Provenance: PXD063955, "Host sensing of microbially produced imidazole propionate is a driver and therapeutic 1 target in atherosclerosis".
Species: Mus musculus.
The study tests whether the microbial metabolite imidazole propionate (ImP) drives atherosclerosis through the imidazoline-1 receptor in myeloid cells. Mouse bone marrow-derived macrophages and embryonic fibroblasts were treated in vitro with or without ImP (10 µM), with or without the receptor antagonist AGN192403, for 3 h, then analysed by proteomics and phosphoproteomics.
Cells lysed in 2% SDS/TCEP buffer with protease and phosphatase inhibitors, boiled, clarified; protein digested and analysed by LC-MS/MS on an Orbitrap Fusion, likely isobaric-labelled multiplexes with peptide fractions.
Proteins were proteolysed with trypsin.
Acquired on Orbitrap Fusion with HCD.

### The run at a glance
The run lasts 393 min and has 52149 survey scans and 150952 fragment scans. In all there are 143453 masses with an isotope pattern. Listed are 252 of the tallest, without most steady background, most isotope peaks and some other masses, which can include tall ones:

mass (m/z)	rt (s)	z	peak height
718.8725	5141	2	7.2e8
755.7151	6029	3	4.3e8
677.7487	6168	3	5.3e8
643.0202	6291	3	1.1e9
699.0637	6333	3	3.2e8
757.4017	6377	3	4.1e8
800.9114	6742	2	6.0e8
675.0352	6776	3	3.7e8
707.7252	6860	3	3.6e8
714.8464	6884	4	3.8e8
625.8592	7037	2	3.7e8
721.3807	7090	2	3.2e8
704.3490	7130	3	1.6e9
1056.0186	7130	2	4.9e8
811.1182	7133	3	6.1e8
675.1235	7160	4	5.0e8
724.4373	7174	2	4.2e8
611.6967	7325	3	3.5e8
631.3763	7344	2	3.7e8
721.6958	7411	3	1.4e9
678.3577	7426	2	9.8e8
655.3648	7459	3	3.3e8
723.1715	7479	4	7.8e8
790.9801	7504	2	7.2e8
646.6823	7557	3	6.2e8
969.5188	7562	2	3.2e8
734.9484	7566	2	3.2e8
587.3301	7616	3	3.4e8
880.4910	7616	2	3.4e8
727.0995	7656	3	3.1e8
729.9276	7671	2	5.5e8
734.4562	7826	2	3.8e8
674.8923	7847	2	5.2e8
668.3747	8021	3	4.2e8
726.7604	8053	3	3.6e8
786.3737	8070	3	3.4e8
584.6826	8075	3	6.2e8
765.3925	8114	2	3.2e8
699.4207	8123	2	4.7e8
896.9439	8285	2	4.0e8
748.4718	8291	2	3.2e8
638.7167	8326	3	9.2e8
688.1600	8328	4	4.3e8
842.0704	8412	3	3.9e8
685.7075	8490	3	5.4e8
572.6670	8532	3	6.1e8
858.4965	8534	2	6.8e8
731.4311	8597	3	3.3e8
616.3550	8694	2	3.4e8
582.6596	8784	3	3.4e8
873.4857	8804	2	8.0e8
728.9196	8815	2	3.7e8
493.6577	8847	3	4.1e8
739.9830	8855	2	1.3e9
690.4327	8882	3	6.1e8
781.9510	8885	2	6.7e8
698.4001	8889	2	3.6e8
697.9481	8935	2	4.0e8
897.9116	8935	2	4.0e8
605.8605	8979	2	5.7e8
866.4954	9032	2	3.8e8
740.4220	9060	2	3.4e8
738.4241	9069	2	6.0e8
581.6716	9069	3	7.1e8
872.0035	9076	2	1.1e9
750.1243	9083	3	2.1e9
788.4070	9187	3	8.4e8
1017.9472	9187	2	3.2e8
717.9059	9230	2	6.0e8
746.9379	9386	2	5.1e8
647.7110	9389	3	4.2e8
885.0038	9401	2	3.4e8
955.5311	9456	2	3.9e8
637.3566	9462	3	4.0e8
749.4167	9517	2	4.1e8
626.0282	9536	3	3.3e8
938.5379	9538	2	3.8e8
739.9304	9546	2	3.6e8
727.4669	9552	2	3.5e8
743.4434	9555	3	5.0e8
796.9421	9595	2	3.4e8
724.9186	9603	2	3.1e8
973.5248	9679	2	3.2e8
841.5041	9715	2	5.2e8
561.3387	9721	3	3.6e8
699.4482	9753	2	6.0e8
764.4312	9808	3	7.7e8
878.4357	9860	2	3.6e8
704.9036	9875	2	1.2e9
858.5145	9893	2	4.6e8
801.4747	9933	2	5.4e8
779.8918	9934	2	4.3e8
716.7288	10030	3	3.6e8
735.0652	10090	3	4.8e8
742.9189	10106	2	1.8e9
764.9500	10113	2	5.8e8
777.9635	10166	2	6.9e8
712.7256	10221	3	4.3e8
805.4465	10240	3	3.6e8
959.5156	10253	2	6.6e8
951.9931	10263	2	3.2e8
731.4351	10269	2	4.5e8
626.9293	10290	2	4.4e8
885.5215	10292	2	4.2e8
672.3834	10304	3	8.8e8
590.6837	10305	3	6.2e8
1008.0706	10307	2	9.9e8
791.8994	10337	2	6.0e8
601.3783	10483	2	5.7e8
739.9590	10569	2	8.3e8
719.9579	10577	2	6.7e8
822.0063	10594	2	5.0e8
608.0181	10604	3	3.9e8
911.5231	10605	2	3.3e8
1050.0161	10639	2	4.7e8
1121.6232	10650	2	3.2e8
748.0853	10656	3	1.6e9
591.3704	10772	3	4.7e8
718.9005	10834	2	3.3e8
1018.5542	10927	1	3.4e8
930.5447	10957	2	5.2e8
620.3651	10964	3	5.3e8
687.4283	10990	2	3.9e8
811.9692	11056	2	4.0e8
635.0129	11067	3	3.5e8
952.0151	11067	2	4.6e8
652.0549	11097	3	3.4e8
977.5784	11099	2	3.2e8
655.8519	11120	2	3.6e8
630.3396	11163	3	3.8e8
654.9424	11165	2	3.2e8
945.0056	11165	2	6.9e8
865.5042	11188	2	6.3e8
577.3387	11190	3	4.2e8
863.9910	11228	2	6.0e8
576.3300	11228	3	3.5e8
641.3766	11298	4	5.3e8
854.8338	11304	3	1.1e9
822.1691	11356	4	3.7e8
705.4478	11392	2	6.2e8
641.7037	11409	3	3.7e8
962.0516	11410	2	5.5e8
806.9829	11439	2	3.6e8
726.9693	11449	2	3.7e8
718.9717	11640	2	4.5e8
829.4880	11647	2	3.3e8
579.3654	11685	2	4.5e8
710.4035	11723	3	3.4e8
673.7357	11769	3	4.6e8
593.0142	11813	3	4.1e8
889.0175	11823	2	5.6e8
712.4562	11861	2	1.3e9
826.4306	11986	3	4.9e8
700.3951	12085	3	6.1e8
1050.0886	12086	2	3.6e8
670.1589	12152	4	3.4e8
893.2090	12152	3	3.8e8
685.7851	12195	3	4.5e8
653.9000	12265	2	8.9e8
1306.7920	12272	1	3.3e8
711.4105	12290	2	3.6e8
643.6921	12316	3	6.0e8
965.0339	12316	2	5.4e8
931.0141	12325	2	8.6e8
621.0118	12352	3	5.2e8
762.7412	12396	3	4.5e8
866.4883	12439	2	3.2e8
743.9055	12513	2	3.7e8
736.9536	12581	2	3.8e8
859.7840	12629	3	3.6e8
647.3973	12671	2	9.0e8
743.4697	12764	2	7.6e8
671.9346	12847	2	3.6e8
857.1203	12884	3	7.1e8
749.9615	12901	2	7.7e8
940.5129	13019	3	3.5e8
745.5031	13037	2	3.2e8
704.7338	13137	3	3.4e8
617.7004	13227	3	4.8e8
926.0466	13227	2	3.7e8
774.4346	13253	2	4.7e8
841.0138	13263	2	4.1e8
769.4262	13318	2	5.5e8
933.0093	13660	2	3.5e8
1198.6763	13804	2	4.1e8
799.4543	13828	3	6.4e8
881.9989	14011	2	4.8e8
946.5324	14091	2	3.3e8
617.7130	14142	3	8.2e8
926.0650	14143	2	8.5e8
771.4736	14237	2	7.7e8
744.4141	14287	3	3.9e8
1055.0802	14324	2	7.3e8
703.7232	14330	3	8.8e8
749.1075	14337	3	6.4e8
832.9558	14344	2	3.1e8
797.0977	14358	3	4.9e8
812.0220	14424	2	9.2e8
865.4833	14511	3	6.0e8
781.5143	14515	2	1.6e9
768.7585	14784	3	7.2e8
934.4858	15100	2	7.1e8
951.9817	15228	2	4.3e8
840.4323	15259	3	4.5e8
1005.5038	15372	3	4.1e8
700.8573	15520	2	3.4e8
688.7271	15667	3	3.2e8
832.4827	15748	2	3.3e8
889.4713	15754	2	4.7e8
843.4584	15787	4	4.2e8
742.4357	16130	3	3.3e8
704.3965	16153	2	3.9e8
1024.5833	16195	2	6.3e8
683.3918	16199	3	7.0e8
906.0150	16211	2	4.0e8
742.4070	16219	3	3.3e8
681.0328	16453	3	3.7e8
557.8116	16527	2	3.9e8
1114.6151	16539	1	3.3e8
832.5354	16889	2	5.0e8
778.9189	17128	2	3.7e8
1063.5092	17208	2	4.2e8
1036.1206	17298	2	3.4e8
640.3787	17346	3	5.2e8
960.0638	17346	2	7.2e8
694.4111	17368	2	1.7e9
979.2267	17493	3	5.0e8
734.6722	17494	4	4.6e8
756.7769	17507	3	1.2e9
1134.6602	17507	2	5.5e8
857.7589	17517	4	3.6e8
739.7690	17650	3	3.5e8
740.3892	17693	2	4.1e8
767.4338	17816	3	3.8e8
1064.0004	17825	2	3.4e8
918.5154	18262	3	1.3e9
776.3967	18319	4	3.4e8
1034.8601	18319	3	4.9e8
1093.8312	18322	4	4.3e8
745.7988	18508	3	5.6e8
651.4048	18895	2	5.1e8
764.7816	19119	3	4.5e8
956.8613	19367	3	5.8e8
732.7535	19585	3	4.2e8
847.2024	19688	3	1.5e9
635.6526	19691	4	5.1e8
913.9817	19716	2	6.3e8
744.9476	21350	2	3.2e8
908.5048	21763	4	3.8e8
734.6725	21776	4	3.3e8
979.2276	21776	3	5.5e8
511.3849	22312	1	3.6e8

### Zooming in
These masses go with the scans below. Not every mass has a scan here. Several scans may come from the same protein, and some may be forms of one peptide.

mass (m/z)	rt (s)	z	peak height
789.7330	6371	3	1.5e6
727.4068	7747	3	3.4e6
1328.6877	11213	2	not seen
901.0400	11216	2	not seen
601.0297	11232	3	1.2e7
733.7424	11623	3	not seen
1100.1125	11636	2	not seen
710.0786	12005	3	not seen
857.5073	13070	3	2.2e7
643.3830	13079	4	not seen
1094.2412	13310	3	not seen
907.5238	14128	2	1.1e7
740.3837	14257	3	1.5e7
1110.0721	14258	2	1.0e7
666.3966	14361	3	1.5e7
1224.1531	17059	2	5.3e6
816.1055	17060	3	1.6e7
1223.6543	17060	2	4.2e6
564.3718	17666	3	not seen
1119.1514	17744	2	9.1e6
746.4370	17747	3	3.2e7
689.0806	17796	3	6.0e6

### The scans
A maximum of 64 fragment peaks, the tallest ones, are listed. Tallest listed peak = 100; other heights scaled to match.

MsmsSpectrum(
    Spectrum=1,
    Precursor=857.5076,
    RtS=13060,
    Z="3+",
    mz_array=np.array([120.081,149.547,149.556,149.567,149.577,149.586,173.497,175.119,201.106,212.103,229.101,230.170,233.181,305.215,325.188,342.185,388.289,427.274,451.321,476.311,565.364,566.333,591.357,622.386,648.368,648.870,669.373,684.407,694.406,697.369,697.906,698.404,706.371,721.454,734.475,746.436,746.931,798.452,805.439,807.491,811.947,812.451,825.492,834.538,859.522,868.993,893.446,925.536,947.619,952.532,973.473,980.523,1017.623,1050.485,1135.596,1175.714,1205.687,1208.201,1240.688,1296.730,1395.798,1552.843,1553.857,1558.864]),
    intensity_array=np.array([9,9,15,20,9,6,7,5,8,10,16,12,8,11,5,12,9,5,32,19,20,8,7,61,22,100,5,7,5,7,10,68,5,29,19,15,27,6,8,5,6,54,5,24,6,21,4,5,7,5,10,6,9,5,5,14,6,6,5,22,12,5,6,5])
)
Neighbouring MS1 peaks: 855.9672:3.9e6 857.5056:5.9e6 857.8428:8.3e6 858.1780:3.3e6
Top hit: (tmtpro)-VK(tmtpro)DTEDVPMILVGNK(tmtpro)
Assignment confidence: 0.99
Peak assignments:
  201.106 internal-PM-CO
  229.101 internal-PM
  305.215 cleaved tag
  342.185 internal-PMI
  451.321 y(1)
  476.311 b(3)(2+)
  565.364 y(2)
  591.357 b(5)(2+)
  622.386 y(3)
  648.870 b(6)(2+)
  698.404 b(7)(2+)
  721.454 y(4)
  746.931 b(8)(2+)
  812.451 b(9)(2+)
  834.538 y(5)
  868.993 b(10)(2+)
  925.536 b(11)(2+)
  947.619 y(6)
  1175.714 y(8)
  1296.730 b(6)
  1395.798 b(7)

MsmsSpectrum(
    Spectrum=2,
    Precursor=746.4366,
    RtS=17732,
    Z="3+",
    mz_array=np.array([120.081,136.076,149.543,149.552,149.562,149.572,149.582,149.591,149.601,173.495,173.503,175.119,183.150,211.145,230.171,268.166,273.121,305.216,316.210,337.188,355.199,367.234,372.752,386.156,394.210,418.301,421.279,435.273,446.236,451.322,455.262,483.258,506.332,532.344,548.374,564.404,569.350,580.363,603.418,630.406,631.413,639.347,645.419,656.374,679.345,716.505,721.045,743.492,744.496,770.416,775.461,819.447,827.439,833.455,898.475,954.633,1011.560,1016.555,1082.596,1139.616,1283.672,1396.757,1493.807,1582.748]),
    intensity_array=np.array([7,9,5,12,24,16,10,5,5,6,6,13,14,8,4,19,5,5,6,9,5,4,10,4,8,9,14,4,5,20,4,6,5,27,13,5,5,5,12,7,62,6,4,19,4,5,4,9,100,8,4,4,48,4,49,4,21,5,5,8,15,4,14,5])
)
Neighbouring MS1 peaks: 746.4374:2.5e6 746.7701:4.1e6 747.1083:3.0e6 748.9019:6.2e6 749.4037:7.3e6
Top hit: (tmtpro)-INVLPLGSGAIAGNPLGVDR
Assignment confidence: 0.99
Peak assignments:
  175.119 y(1)
  183.150 internal-LP-CO
  211.145 internal-LP
  268.166 internal-PLG
  273.121 y(2)-NH3
  305.216 cleaved tag
  355.199 internal-PLGS
  367.234 internal-PLGV
  418.301 b(1)
  446.236 y(4)
  483.258 internal-PLGSGA
  532.344 b(2)
  603.418 a(3)
  631.413 b(3)
  639.347 y(6)-NH3
  656.374 y(6)
  716.505 a(4)
  744.496 b(4)
  770.416 y(7)
  827.439 y(8)
  898.475 y(9)
  954.633 b(6)
  1011.560 y(10)
  1082.596 y(11)
  1139.616 y(12)
  1283.672 y(14)
  1396.757 y(15)
  1493.807 y(16)

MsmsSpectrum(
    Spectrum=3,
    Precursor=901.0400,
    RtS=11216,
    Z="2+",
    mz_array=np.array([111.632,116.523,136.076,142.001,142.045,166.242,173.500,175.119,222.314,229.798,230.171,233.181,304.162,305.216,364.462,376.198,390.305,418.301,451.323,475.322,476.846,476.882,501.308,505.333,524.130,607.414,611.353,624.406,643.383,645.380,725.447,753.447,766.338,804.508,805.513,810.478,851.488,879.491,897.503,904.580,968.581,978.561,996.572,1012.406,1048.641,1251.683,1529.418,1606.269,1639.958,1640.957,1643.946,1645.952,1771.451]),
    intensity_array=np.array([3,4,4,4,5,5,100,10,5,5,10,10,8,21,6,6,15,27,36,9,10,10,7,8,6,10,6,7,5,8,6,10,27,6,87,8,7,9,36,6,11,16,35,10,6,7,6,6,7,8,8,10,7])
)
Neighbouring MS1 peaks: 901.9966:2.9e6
Top hit: (tmtpro)-ISFTGSVPTGVK(tmtpro)
Assignment confidence: 0.99
Peak assignments:
  305.216 cleaved tag
  390.305 a(1)
  418.301 b(1)
  451.323 y(1)
  505.333 b(2)
  607.414 y(3)
  624.406 a(3)
  753.447 b(4)
  805.513 y(5)
  810.478 b(5)
  879.491 b(6)-H2O
  897.503 b(6)
  904.580 y(6)
  968.581 a(7)
  978.561 b(7)-H2O
  996.572 b(7)
  1048.641 y(8)
  1251.683 b(10)

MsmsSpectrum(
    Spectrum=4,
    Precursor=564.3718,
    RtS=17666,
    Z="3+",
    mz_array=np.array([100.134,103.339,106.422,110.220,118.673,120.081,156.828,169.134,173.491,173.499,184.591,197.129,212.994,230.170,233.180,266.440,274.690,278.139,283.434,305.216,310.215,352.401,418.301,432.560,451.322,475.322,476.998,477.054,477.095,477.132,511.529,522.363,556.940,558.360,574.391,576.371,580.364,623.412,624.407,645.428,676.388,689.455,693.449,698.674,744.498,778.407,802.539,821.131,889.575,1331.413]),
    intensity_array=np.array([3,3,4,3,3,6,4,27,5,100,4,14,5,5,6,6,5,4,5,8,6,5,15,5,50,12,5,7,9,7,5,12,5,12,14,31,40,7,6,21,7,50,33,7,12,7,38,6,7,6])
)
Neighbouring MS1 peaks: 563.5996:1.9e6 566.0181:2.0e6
Top hit: (tmtpro)-LGTLLPVIEK(tmtpro)
Assignment confidence: 0.99
Peak assignments:
  169.134 internal-PV-CO
  197.129 internal-PV
  305.216 cleaved tag
  310.215 internal-LPV
  418.301 b(1)
  451.322 y(1)
  475.322 b(2)
  576.371 b(3)
  580.364 y(2)
  689.455 b(4)
  693.449 y(3)
  802.539 b(5)
  889.575 y(5)
Another precursor seems to contribute: (tmtpro)-GLVAVVTGGASGLGLATAK(tmtpro) (4+, m/z 563.35): y(2) 522.363, b(3) 574.391, y(3) 623.412, b(4) 645.428, b(5) 744.498

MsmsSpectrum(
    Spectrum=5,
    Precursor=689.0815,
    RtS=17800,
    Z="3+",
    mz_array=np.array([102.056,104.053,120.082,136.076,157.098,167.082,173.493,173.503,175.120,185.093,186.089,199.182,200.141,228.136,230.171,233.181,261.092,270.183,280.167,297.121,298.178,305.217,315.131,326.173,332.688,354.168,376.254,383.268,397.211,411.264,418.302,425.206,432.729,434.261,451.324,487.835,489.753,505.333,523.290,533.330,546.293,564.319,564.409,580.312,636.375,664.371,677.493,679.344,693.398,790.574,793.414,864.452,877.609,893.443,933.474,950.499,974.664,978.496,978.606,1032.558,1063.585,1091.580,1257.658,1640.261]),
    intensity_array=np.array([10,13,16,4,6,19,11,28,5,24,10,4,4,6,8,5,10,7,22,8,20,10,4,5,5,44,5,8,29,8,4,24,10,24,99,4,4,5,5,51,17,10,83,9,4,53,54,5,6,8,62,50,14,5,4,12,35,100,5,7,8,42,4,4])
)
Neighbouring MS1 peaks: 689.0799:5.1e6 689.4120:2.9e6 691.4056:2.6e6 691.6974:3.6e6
Top hit: (tmtpro)-EVMEANLPSILLK(tmtpro)
Assignment confidence: 0.99
Peak assignments:
  102.056 E immonium
  104.053 M immonium
  157.098 internal-PS-CO
  167.082 internal-PS-H2O
  185.093 internal-PS
  186.089 internal-AN
  200.141 internal-NL-CO
  228.136 internal-NL
  261.092 internal-ME
  280.167 internal-LPS-H2O
  297.121 internal-EAN-H2O
  298.178 internal-LPS
  305.217 cleaved tag
  315.131 internal-EAN
  411.264 internal-LPSI
  434.261 b(1)
  451.324 y(1)
  487.835 y(6)(2+)
  505.333 a(2)
  533.330 b(2)
  564.409 y(2)
  636.375 a(3)
  664.371 b(3)
  677.493 y(3)
  790.574 y(4)
  793.414 b(4)
  864.452 b(5)
  877.609 y(5)
  950.499 a(6)
  974.664 y(6)
  978.496 b(6)
  1063.585 a(7)
  1091.580 b(7)
  1257.658 b(9)-H2O

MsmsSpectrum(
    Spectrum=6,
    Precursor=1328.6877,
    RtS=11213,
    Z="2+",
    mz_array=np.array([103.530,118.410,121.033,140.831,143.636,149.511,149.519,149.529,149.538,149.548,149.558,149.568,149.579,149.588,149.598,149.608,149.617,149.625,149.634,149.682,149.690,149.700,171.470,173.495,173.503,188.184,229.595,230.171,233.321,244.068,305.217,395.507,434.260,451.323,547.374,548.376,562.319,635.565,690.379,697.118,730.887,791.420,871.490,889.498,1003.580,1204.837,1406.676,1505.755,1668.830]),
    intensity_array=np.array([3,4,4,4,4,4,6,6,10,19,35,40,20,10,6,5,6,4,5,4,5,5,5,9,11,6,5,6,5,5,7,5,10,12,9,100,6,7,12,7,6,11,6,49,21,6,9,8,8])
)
Top hit: (tmtpro)-EQGATVLC(cam)GGEVYVPEDPK(tmtpro)
Assignment confidence: 0.90
Peak assignments:
  305.217 cleaved tag
  434.260 b(1)
  451.323 y(1)
  548.376 y(2)
  562.319 b(2)
  690.379 b(4)
  791.420 b(5)
  871.490 y(5)-H2O
  889.498 y(5)
  1003.580 b(7)
  1505.755 b(12)
  1668.830 b(13)

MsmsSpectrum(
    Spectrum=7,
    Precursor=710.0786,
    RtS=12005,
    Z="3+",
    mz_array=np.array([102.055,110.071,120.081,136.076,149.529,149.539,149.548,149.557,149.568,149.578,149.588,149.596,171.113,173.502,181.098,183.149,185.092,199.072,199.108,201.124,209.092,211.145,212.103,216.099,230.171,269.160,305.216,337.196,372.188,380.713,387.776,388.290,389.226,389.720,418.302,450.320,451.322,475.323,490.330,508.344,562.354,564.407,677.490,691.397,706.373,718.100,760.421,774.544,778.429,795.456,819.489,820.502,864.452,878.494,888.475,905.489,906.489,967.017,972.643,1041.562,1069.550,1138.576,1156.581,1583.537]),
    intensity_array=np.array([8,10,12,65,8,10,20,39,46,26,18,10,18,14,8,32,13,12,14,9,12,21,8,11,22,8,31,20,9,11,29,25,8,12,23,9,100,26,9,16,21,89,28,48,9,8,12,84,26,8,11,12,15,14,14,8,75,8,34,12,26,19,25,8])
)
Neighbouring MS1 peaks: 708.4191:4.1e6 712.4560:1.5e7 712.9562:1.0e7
Top hit: (tmtpro)-LGSESQYSPTPLLK(tmtpro)
Assignment confidence: 0.99
Peak assignments:
  102.055 E immonium
  136.076 Y immonium
  171.113 internal-PT-CO
  181.098 internal-PT-H2O
  183.149 internal-PL-CO
  185.092 internal-SP
  199.108 internal-PT
  211.145 internal-PL
  216.099 internal-SQ
  305.216 cleaved tag
  387.776 y(4)(2+)
  418.302 b(1)
  451.322 y(1)
  475.323 b(2)
  562.354 b(3)
  564.407 y(2)
  677.490 y(3)
  691.397 b(4)
  760.421 b(5)-H2O
  774.544 y(4)
  778.429 b(5)
  878.494 a(6)
  888.475 b(6)-H2O
  906.489 b(6)
  972.643 y(6)
  1041.562 a(7)
  1069.550 b(7)
  1138.576 b(8)-H2O
  1156.581 b(8)

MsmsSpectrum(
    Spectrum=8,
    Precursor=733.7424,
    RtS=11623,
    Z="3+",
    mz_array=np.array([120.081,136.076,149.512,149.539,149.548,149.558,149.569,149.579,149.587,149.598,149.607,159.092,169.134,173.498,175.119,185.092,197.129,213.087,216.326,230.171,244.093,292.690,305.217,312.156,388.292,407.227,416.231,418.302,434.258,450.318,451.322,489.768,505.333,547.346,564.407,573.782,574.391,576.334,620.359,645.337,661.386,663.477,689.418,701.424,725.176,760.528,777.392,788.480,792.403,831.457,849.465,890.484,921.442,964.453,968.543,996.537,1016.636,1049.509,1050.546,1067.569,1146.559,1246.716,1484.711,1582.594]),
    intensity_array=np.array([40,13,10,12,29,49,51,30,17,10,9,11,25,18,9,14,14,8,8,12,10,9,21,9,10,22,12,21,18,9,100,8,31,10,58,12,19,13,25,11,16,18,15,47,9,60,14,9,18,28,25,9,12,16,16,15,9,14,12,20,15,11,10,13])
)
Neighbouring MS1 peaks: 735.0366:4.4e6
Top hit: (tmtpro)-ELNSTFAEQDPVLK(tmtpro)
Assignment confidence: 0.99
Peak assignments:
  120.081 F immonium
  305.217 cleaved tag
  312.156 internal-DPV
  434.258 b(1)
  451.322 y(1)
  547.346 b(2)
  564.407 y(2)
  661.386 b(3)
  663.477 y(3)
  760.528 y(4)
  831.457 b(5)-H2O
  849.465 b(5)
  968.543 a(6)
  996.537 b(6)
  1050.546 b(7)-NH3
  1067.569 b(7)

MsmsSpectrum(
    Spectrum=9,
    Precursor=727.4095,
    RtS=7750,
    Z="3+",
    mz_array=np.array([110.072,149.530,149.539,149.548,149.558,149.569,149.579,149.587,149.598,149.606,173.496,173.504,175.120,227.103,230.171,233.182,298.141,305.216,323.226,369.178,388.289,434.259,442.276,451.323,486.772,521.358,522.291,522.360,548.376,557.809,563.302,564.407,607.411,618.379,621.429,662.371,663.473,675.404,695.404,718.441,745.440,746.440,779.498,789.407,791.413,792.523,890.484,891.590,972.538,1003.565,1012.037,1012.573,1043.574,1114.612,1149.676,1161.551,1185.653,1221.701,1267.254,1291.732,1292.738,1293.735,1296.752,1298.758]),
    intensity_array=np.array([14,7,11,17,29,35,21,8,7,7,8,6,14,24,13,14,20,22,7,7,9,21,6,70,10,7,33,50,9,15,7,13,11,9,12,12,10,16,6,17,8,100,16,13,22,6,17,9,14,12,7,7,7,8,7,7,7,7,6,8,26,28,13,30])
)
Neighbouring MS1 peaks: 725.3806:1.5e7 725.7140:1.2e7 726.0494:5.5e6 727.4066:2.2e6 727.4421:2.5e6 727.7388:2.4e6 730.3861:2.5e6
Top hit: (tmtpro)-EALGAPEAAASEGTVAK(tmtpro)
Assignment confidence: 0.99
Peak assignments:
  298.141 internal-APE
  305.216 cleaved tag
  369.178 internal-APEA
  434.259 b(1)
  451.323 y(1)
  522.360 y(2)
  618.379 b(3)
  621.429 y(3)
  675.404 b(4)
  718.441 a(5)
  746.440 b(5)
  779.498 y(5)
  972.538 b(7)
  1043.574 b(8)
  1114.612 b(9)
  1185.653 b(10)

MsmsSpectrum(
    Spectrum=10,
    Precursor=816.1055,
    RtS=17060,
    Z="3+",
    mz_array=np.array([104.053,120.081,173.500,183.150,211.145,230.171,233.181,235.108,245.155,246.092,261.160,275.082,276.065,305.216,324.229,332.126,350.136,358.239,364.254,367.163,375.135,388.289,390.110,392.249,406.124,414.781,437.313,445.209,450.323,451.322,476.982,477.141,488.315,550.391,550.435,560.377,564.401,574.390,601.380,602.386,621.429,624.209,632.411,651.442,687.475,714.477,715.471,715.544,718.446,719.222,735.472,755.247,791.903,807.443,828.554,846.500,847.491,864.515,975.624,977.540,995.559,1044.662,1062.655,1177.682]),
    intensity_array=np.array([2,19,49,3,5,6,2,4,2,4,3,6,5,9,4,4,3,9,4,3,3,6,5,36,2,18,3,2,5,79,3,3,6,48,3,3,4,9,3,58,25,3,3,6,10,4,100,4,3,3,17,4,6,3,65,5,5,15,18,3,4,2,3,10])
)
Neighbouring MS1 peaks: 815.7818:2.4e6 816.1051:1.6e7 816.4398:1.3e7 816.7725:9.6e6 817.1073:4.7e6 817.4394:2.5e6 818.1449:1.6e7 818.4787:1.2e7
Top hit: (tmtpro)-SPLIIFSDC(cam)NMENAVK(tmtpro)
Assignment confidence: 0.99
Peak assignments:
  104.053 M immonium
  120.081 F immonium
  183.150 internal-PL-CO
  211.145 internal-PL
  235.108 internal-FS
  246.092 internal-NM
  261.160 internal-IF
  275.082 internal-C(cam)N
  276.065 internal-DC(cam)
  305.216 cleaved tag
  324.229 internal-PLI
  332.126 internal-FSD-H2O
  350.136 internal-FSD
  364.254 a(1)
  375.135 internal-NME
  390.110 internal-DC(cam)N
  392.249 b(1)
  406.124 internal-C(cam)NM
  437.313 internal-PLII
  451.322 y(1)
  477.141 internal-SDC(cam)N
  550.391 y(2)
  574.390 a(3)
  602.386 b(3)
  621.429 y(3)
  687.475 a(4)
  715.471 b(4)
  718.446 y(4)-NH3
  735.472 y(4)
  828.554 b(5)
  846.500 y(5)-H2O
  847.491 y(5)-NH3
  864.515 y(5)
  975.624 b(6)
  977.540 y(6)-H2O
  995.559 y(6)
  1062.655 b(7)
  1177.682 b(8)

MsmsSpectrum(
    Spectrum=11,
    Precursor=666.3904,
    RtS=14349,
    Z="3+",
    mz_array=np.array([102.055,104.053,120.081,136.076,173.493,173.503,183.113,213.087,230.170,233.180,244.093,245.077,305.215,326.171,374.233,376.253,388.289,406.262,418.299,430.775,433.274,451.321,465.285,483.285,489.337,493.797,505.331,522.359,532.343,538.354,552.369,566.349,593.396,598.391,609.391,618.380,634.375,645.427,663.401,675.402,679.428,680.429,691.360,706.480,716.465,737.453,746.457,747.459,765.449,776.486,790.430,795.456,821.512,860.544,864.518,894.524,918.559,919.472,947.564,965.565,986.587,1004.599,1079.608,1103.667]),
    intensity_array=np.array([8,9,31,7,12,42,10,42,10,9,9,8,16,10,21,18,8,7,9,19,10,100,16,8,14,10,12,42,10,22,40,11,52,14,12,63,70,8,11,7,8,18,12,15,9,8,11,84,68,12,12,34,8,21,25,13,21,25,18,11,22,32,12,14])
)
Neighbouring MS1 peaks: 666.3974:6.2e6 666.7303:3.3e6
Top hit: (tmtpro)-ALEFVTNPDIAAK(tmtpro)
Assignment confidence: 0.99
Peak assignments:
  102.055 E immonium
  120.081 F immonium
  305.215 cleaved tag
  326.171 internal-PDI
  376.253 b(1)
  451.321 y(1)
  489.337 b(2)
  505.331 y(2)-NH3
  522.359 y(2)
  593.396 y(3)
  618.380 b(3)
  706.480 y(4)
  737.453 a(4)
  765.449 b(4)
  821.512 y(5)
  864.518 b(5)
  918.559 y(6)
  947.564 b(6)-H2O
  965.565 b(6)
  1079.608 b(7)
Another precursor seems to contribute: (tmtpro)-LNIATEC(cam)LPLDK(tmtpro) (3+, m/z 665.72): b(2) 532.343, y(2) 566.349, b(3) 645.427, y(3) 679.428, b(4) 716.465, y(4) 776.486

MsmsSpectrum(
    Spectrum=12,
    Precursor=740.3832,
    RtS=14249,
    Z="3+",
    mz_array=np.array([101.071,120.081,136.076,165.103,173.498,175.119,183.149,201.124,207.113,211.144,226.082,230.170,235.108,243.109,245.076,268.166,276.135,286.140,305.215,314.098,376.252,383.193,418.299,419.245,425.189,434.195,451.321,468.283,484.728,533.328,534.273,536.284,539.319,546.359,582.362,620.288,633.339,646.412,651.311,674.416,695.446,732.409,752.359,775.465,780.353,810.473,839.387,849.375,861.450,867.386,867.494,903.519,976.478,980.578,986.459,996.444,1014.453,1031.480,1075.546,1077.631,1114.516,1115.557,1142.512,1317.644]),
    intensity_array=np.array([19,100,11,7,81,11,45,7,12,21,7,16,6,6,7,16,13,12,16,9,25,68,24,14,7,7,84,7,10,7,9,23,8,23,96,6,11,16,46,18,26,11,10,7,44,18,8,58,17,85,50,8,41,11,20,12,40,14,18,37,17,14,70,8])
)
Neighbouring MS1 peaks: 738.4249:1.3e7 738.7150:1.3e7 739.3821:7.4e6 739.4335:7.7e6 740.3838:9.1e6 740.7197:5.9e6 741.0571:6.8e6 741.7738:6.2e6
Top hit: (tmtpro)-AC(cam)DESFQPLGDIMK(tmtpro)
Assignment confidence: 0.99
Peak assignments:
  101.071 Q immonium
  120.081 F immonium
  183.149 internal-PL-CO
  207.113 internal-SF-CO
  211.144 internal-PL
  235.108 internal-SF
  245.076 internal-DE
  268.166 internal-PLG
  276.135 internal-FQ
  286.140 internal-LGD
  305.215 cleaved tag
  376.252 b(1)
  383.193 internal-PLGD
  451.321 y(1)
  536.284 b(2)
  539.319 y(7)(2+)
  582.362 y(2)
  651.311 b(3)
  695.446 y(3)
  752.359 a(4)
  780.353 b(4)
  810.473 y(4)
  839.387 a(5)
  849.375 b(5)-H2O
  867.386 b(5)
  867.494 y(5)
  980.578 y(6)
  986.459 a(6)
  996.444 b(6)-H2O
  1014.453 b(6)
  1077.631 y(7)
  1114.516 a(7)
  1142.512 b(7)
Another precursor seems to contribute: (tmtpro)-LQQTQNQVDEVVDIMR (3+, m/z 740.73): y(1) 175.119, y(3) 419.245, y(4) 534.273, b(2) 546.359, y(5) 633.339, b(3) 674.416, y(6) 732.409, b(4) 775.465, y(7) 861.450, b(5) 903.519, y(8) 976.478, y(9) 1075.546, y(11) 1317.644

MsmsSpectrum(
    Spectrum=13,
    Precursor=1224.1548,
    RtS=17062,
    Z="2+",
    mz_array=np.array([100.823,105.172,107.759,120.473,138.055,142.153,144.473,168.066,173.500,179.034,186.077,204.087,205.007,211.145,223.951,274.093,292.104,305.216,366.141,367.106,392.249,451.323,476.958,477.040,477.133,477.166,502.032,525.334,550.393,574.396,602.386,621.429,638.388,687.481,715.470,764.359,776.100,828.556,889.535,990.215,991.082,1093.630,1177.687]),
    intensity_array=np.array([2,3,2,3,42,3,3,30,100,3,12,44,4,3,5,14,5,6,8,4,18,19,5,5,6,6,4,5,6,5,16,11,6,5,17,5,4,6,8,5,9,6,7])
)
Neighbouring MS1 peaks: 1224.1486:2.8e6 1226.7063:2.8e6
Top hit: (tmtpro)-SPLIIFSDC(cam)NMENAVK(tmtpro) picked at isotope +1
Assignment confidence: 0.98
Peak assignments:
  305.216 cleaved tag
  392.249 b(1)
  451.323 y(1)
  550.393 y(2)
  574.396 a(3)
  602.386 b(3)
  621.429 y(3)
  687.481 a(4)
  715.470 b(4)
  828.556 b(5)
  1177.687 b(8)

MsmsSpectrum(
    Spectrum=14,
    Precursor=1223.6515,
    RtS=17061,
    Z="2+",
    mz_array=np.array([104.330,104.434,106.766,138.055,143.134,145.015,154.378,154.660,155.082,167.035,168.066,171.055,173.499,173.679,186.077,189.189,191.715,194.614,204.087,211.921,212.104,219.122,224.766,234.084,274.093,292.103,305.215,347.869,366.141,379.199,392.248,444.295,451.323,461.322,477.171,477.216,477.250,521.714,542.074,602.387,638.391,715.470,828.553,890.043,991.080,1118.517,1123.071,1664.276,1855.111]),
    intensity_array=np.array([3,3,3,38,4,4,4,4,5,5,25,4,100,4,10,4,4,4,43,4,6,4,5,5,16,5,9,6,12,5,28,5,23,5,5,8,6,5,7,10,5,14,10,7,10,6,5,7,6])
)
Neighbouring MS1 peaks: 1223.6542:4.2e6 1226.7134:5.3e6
The same neutral mass as scan 10, at another charge and at about the same time. The peaks in common include that scan's b(1), b(3), b(4), b(5) and y(1).
Top hit: (tmtpro)-SPLIIFSDC(cam)NMENAVK(tmtpro)
Assignment confidence: 0.90
Peak assignments:
  305.215 cleaved tag
  392.248 b(1)
  451.323 y(1)
  602.387 b(3)
  715.470 b(4)
  828.553 b(5)

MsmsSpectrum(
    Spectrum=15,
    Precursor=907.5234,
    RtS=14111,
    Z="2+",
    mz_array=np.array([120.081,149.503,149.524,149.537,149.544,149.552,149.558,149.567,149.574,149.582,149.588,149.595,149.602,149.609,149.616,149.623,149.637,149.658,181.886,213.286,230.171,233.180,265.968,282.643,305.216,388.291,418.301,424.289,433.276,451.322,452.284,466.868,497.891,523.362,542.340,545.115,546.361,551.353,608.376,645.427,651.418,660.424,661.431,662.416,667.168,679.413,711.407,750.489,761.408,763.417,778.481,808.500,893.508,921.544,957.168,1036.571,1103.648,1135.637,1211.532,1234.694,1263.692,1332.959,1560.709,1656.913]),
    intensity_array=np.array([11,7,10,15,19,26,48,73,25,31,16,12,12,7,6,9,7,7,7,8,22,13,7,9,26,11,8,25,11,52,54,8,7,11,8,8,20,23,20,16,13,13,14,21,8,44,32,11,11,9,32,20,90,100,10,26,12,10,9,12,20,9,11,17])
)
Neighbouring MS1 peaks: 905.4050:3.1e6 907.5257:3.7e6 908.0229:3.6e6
Top hit: (tmtpro)-FVGAVDPIMEK(tmtpro)
Assignment confidence: 0.99
Peak assignments:
  120.081 F immonium
  305.216 cleaved tag
  424.289 a(1)
  451.322 y(1)
  452.284 b(1)
  523.362 a(2)
  551.353 b(2)
  608.376 b(3)
  651.418 a(4)
  679.413 b(4)
  711.407 y(3)
  750.489 a(5)
  778.481 b(5)
  893.508 b(6)
  921.544 y(5)
  1036.571 y(6)
  1103.648 b(8)
  1135.637 y(7)
  1234.694 b(9)
  1263.692 y(9)

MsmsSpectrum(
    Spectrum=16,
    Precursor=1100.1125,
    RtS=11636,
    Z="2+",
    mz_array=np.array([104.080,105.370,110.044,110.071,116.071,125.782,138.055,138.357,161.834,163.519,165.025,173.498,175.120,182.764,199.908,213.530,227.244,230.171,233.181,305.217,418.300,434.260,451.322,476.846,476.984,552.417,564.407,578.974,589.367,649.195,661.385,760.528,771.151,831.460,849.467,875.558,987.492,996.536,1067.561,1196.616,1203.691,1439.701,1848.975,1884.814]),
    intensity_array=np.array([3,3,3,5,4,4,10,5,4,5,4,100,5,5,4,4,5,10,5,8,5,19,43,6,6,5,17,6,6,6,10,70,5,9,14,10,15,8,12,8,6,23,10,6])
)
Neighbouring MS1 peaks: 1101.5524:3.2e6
Same neutral mass as scan 8, at another charge and at about the same time. Shared peaks include that scan's b(1), b(3), b(5), b(6), y(1), y(2) and y(4).
Top hit: (tmtpro)-ELNSTFAEQDPVLK(tmtpro)
Assignment confidence: 0.99
Peak assignments:
  305.217 cleaved tag
  434.260 b(1)
  451.322 y(1)
  564.407 y(2)
  661.385 b(3)
  760.528 y(4)
  831.460 b(5)-H2O
  849.467 b(5)
  875.558 y(5)
  996.536 b(6)
  1196.616 b(8)
  1203.691 y(8)
  1439.701 b(10)

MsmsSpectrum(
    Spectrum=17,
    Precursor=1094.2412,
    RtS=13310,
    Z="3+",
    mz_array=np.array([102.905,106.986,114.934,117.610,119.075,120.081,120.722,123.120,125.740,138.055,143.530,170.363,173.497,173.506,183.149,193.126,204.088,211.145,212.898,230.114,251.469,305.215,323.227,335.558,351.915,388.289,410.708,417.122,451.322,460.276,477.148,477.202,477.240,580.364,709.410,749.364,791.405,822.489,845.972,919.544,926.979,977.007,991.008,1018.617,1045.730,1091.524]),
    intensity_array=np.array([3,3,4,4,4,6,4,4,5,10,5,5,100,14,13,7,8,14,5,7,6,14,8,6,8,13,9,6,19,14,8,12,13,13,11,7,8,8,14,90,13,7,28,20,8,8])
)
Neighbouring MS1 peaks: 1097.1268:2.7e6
Top hit: none found

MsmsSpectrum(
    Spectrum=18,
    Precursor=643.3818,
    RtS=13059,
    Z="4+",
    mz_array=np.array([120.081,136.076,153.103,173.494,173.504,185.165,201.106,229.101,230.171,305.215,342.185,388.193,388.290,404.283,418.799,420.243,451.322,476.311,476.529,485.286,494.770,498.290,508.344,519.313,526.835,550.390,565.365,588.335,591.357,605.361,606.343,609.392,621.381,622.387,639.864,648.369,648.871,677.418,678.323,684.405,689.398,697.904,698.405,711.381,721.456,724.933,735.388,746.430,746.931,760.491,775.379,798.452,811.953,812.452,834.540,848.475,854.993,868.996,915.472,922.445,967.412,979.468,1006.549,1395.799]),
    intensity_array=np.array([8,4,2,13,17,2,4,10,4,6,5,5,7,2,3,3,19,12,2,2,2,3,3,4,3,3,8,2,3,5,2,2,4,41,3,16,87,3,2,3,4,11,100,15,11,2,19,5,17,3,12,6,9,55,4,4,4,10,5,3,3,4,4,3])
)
The same neutral mass as scan 1, in a different charge state and at about the same time. Recurring here: that scan's b(8)(2+), b(9)(2+), b(10)(2+), y(1), y(2), y(3), y(4) and y(5).
Top hit: (tmtpro)-VK(tmtpro)DTEDVPMILVGNK(tmtpro)
Assignment confidence: 0.99
Peak assignments:
  201.106 internal-PM-CO
  229.101 internal-PM
  305.215 cleaved tag
  342.185 internal-PMI
  404.283 b(1)
  418.799 b(2)(2+)
  451.322 y(1)
  476.311 b(3)(2+)
  526.835 b(4)(2+)
  565.365 y(2)
  591.357 b(5)(2+)
  605.361 y(3)-NH3
  622.387 y(3)
  639.864 b(6)-H2O(2+)
  648.871 b(6)(2+)
  689.398 b(7)-H2O(2+)
  698.405 b(7)(2+)
  721.456 y(4)
  746.931 b(8)(2+)
  812.452 b(9)(2+)
  834.540 y(5)
  868.996 b(10)(2+)
  1395.799 b(7)

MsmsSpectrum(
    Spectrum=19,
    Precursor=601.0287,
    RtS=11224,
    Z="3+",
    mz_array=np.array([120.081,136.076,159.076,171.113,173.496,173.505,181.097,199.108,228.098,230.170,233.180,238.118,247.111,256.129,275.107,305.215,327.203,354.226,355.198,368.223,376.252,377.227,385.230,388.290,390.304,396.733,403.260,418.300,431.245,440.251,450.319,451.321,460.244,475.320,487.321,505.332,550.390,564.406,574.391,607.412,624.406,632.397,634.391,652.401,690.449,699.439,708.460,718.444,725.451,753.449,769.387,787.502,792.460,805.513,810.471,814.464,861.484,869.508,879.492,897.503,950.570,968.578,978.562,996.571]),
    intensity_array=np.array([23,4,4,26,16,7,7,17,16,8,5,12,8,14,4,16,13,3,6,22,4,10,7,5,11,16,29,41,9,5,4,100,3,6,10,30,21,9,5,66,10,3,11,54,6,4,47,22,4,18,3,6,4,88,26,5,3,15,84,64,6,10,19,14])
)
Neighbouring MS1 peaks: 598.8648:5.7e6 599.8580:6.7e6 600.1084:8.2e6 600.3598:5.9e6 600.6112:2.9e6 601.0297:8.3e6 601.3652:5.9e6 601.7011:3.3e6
The same neutral mass as scan 3, in a different charge state and at about the same time. Shared peaks include scan 3's b(2), b(4), b(5), b(6), b(7), y(1), y(3) and y(5).
Top hit: (tmtpro)-ISFTGSVPTGVK(tmtpro)
Assignment confidence: 0.99
Peak assignments:
  120.081 F immonium
  159.076 internal-TG
  171.113 internal-PT-CO
  181.097 internal-PT-H2O
  199.108 internal-PT
  238.118 internal-PTG-H2O
  256.129 internal-PTG
  305.215 cleaved tag
  355.198 internal-VPTG
  390.304 a(1)
  403.260 y(5)(2+)
  418.300 b(1)
  451.321 y(1)
  487.321 b(2)-H2O
  505.332 b(2)
  550.390 y(2)
  607.412 y(3)
  624.406 a(3)
  634.391 b(3)-H2O
  652.401 b(3)
  690.449 y(4)-H2O
  708.460 y(4)
  725.451 a(4)
  753.449 b(4)
  787.502 y(5)-H2O
  792.460 b(5)-H2O
  805.513 y(5)
  810.471 b(5)
  869.508 a(6)
  879.492 b(6)-H2O
  897.503 b(6)
  968.578 a(7)
  978.562 b(7)-H2O
  996.571 b(7)

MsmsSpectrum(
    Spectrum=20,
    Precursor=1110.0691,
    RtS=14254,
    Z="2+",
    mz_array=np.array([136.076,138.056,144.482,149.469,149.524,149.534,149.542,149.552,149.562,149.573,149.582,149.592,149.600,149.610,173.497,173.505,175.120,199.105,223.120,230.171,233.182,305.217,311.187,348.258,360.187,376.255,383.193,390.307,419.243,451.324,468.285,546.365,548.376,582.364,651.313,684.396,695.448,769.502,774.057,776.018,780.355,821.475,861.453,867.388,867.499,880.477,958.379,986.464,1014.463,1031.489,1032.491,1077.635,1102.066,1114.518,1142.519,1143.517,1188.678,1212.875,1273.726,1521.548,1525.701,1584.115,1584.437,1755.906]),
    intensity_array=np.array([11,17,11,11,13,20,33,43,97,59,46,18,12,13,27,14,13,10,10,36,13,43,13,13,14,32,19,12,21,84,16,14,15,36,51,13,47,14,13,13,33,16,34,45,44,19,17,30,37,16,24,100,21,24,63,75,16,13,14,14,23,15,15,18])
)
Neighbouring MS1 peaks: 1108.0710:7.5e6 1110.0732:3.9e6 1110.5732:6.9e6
Same neutral mass as scan 12, at another charge and at about the same time. The peaks in common include that scan's b(5), b(6), b(7), y(1), y(2), y(3), y(5) and y(7).
Top hit: (tmtpro)-AC(cam)DESFQPLGDIMK(tmtpro)
Assignment confidence: 0.99
Peak assignments:
  305.217 cleaved tag
  348.258 a(1)
  376.255 b(1)
  383.193 internal-PLGD
  451.324 y(1)
  582.364 y(2)
  651.313 b(3)
  695.448 y(3)
  780.355 b(4)
  867.388 b(5)
  867.499 y(5)
  986.464 a(6)
  1014.463 b(6)
  1077.635 y(7)
  1114.518 a(7)
  1142.519 b(7)
  1143.517 b(7) isotope
  1188.678 y(8)-NH3

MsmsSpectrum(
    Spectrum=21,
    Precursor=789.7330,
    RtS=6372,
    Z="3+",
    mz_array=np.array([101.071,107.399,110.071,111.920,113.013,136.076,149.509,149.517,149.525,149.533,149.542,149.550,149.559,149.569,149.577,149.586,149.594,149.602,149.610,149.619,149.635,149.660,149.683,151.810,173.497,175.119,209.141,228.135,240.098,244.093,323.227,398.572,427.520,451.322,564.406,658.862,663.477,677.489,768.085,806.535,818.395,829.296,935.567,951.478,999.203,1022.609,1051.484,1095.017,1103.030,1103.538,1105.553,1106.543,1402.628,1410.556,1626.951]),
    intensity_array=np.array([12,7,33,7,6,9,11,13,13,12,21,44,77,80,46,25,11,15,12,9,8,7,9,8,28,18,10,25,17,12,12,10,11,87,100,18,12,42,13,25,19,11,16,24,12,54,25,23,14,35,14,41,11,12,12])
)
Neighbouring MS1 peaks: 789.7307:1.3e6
Top hit: not identified

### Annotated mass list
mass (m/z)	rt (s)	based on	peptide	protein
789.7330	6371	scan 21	not assigned	-
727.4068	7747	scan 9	(tmtpro)-EALGAPEAAASEGTVAK(tmtpro)	Utp20
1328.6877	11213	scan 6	(tmtpro)-EQGATVLC(cam)GGEVYVPEDPK(tmtpro)	Aldh9a1
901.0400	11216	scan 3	(tmtpro)-ISFTGSVPTGVK(tmtpro)	Aldh9a1
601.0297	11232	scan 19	(tmtpro)-ISFTGSVPTGVK(tmtpro)	Aldh9a1
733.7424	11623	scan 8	(tmtpro)-ELNSTFAEQDPVLK(tmtpro)	Utp20
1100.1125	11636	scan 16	(tmtpro)-ELNSTFAEQDPVLK(tmtpro)	Utp20
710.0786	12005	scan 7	(tmtpro)-LGSESQYSPTPLLK(tmtpro)	Utp20
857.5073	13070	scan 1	(tmtpro)-VK(tmtpro)DTEDVPMILVGNK(tmtpro)	Rap1a
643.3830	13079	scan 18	(tmtpro)-VK(tmtpro)DTEDVPMILVGNK(tmtpro)	Rap1a
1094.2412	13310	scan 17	not assigned	-
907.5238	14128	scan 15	(tmtpro)-FVGAVDPIMEK(tmtpro)	Asl
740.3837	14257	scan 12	(tmtpro)-AC(cam)DESFQPLGDIMK(tmtpro)	Gigyf2
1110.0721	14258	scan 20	(tmtpro)-AC(cam)DESFQPLGDIMK(tmtpro)	Gigyf2
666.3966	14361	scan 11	(tmtpro)-ALEFVTNPDIAAK(tmtpro)	Utp20
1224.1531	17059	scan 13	(tmtpro)-SPLIIFSDC(cam)NMENAVK(tmtpro) picked at isotope +1	Aldh9a1
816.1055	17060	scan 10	(tmtpro)-SPLIIFSDC(cam)NMENAVK(tmtpro)	Aldh9a1
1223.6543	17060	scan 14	(tmtpro)-SPLIIFSDC(cam)NMENAVK(tmtpro)	Aldh9a1
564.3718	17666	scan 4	(tmtpro)-LGTLLPVIEK(tmtpro)	Utp20
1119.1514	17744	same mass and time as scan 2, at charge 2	(tmtpro)-INVLPLGSGAIAGNPLGVDR	Asl
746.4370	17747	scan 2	(tmtpro)-INVLPLGSGAIAGNPLGVDR	Asl
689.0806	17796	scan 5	(tmtpro)-EVMEANLPSILLK(tmtpro)	Utp20

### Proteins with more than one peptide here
- Scans 2 and 15: 2 peptides of Argininosuccinate lyase (Asl, Q91YI0). These scans cover residues 13-23 and 194-213 of its 464 residues.
- Scans 3, 6, 10, 13, 14 and 19: 3 peptides of 4-trimethylaminobutyraldehyde dehydrogenase (Aldh9a1, Q9JLJ2). These scans cover residues 228-239, 259-274 and 348-366 of its 494 residues.
- Scans 4, 5, 7, 8, 9, 11 and 16: 6 peptides of Small subunit processome component 20 homolog (Utp20, Q5XG71). These scans cover residues 1192-1205, 1737-1753, 1837-1849, 2403-2412, 2680-2693 and 2735-2747 of its 2788 residues.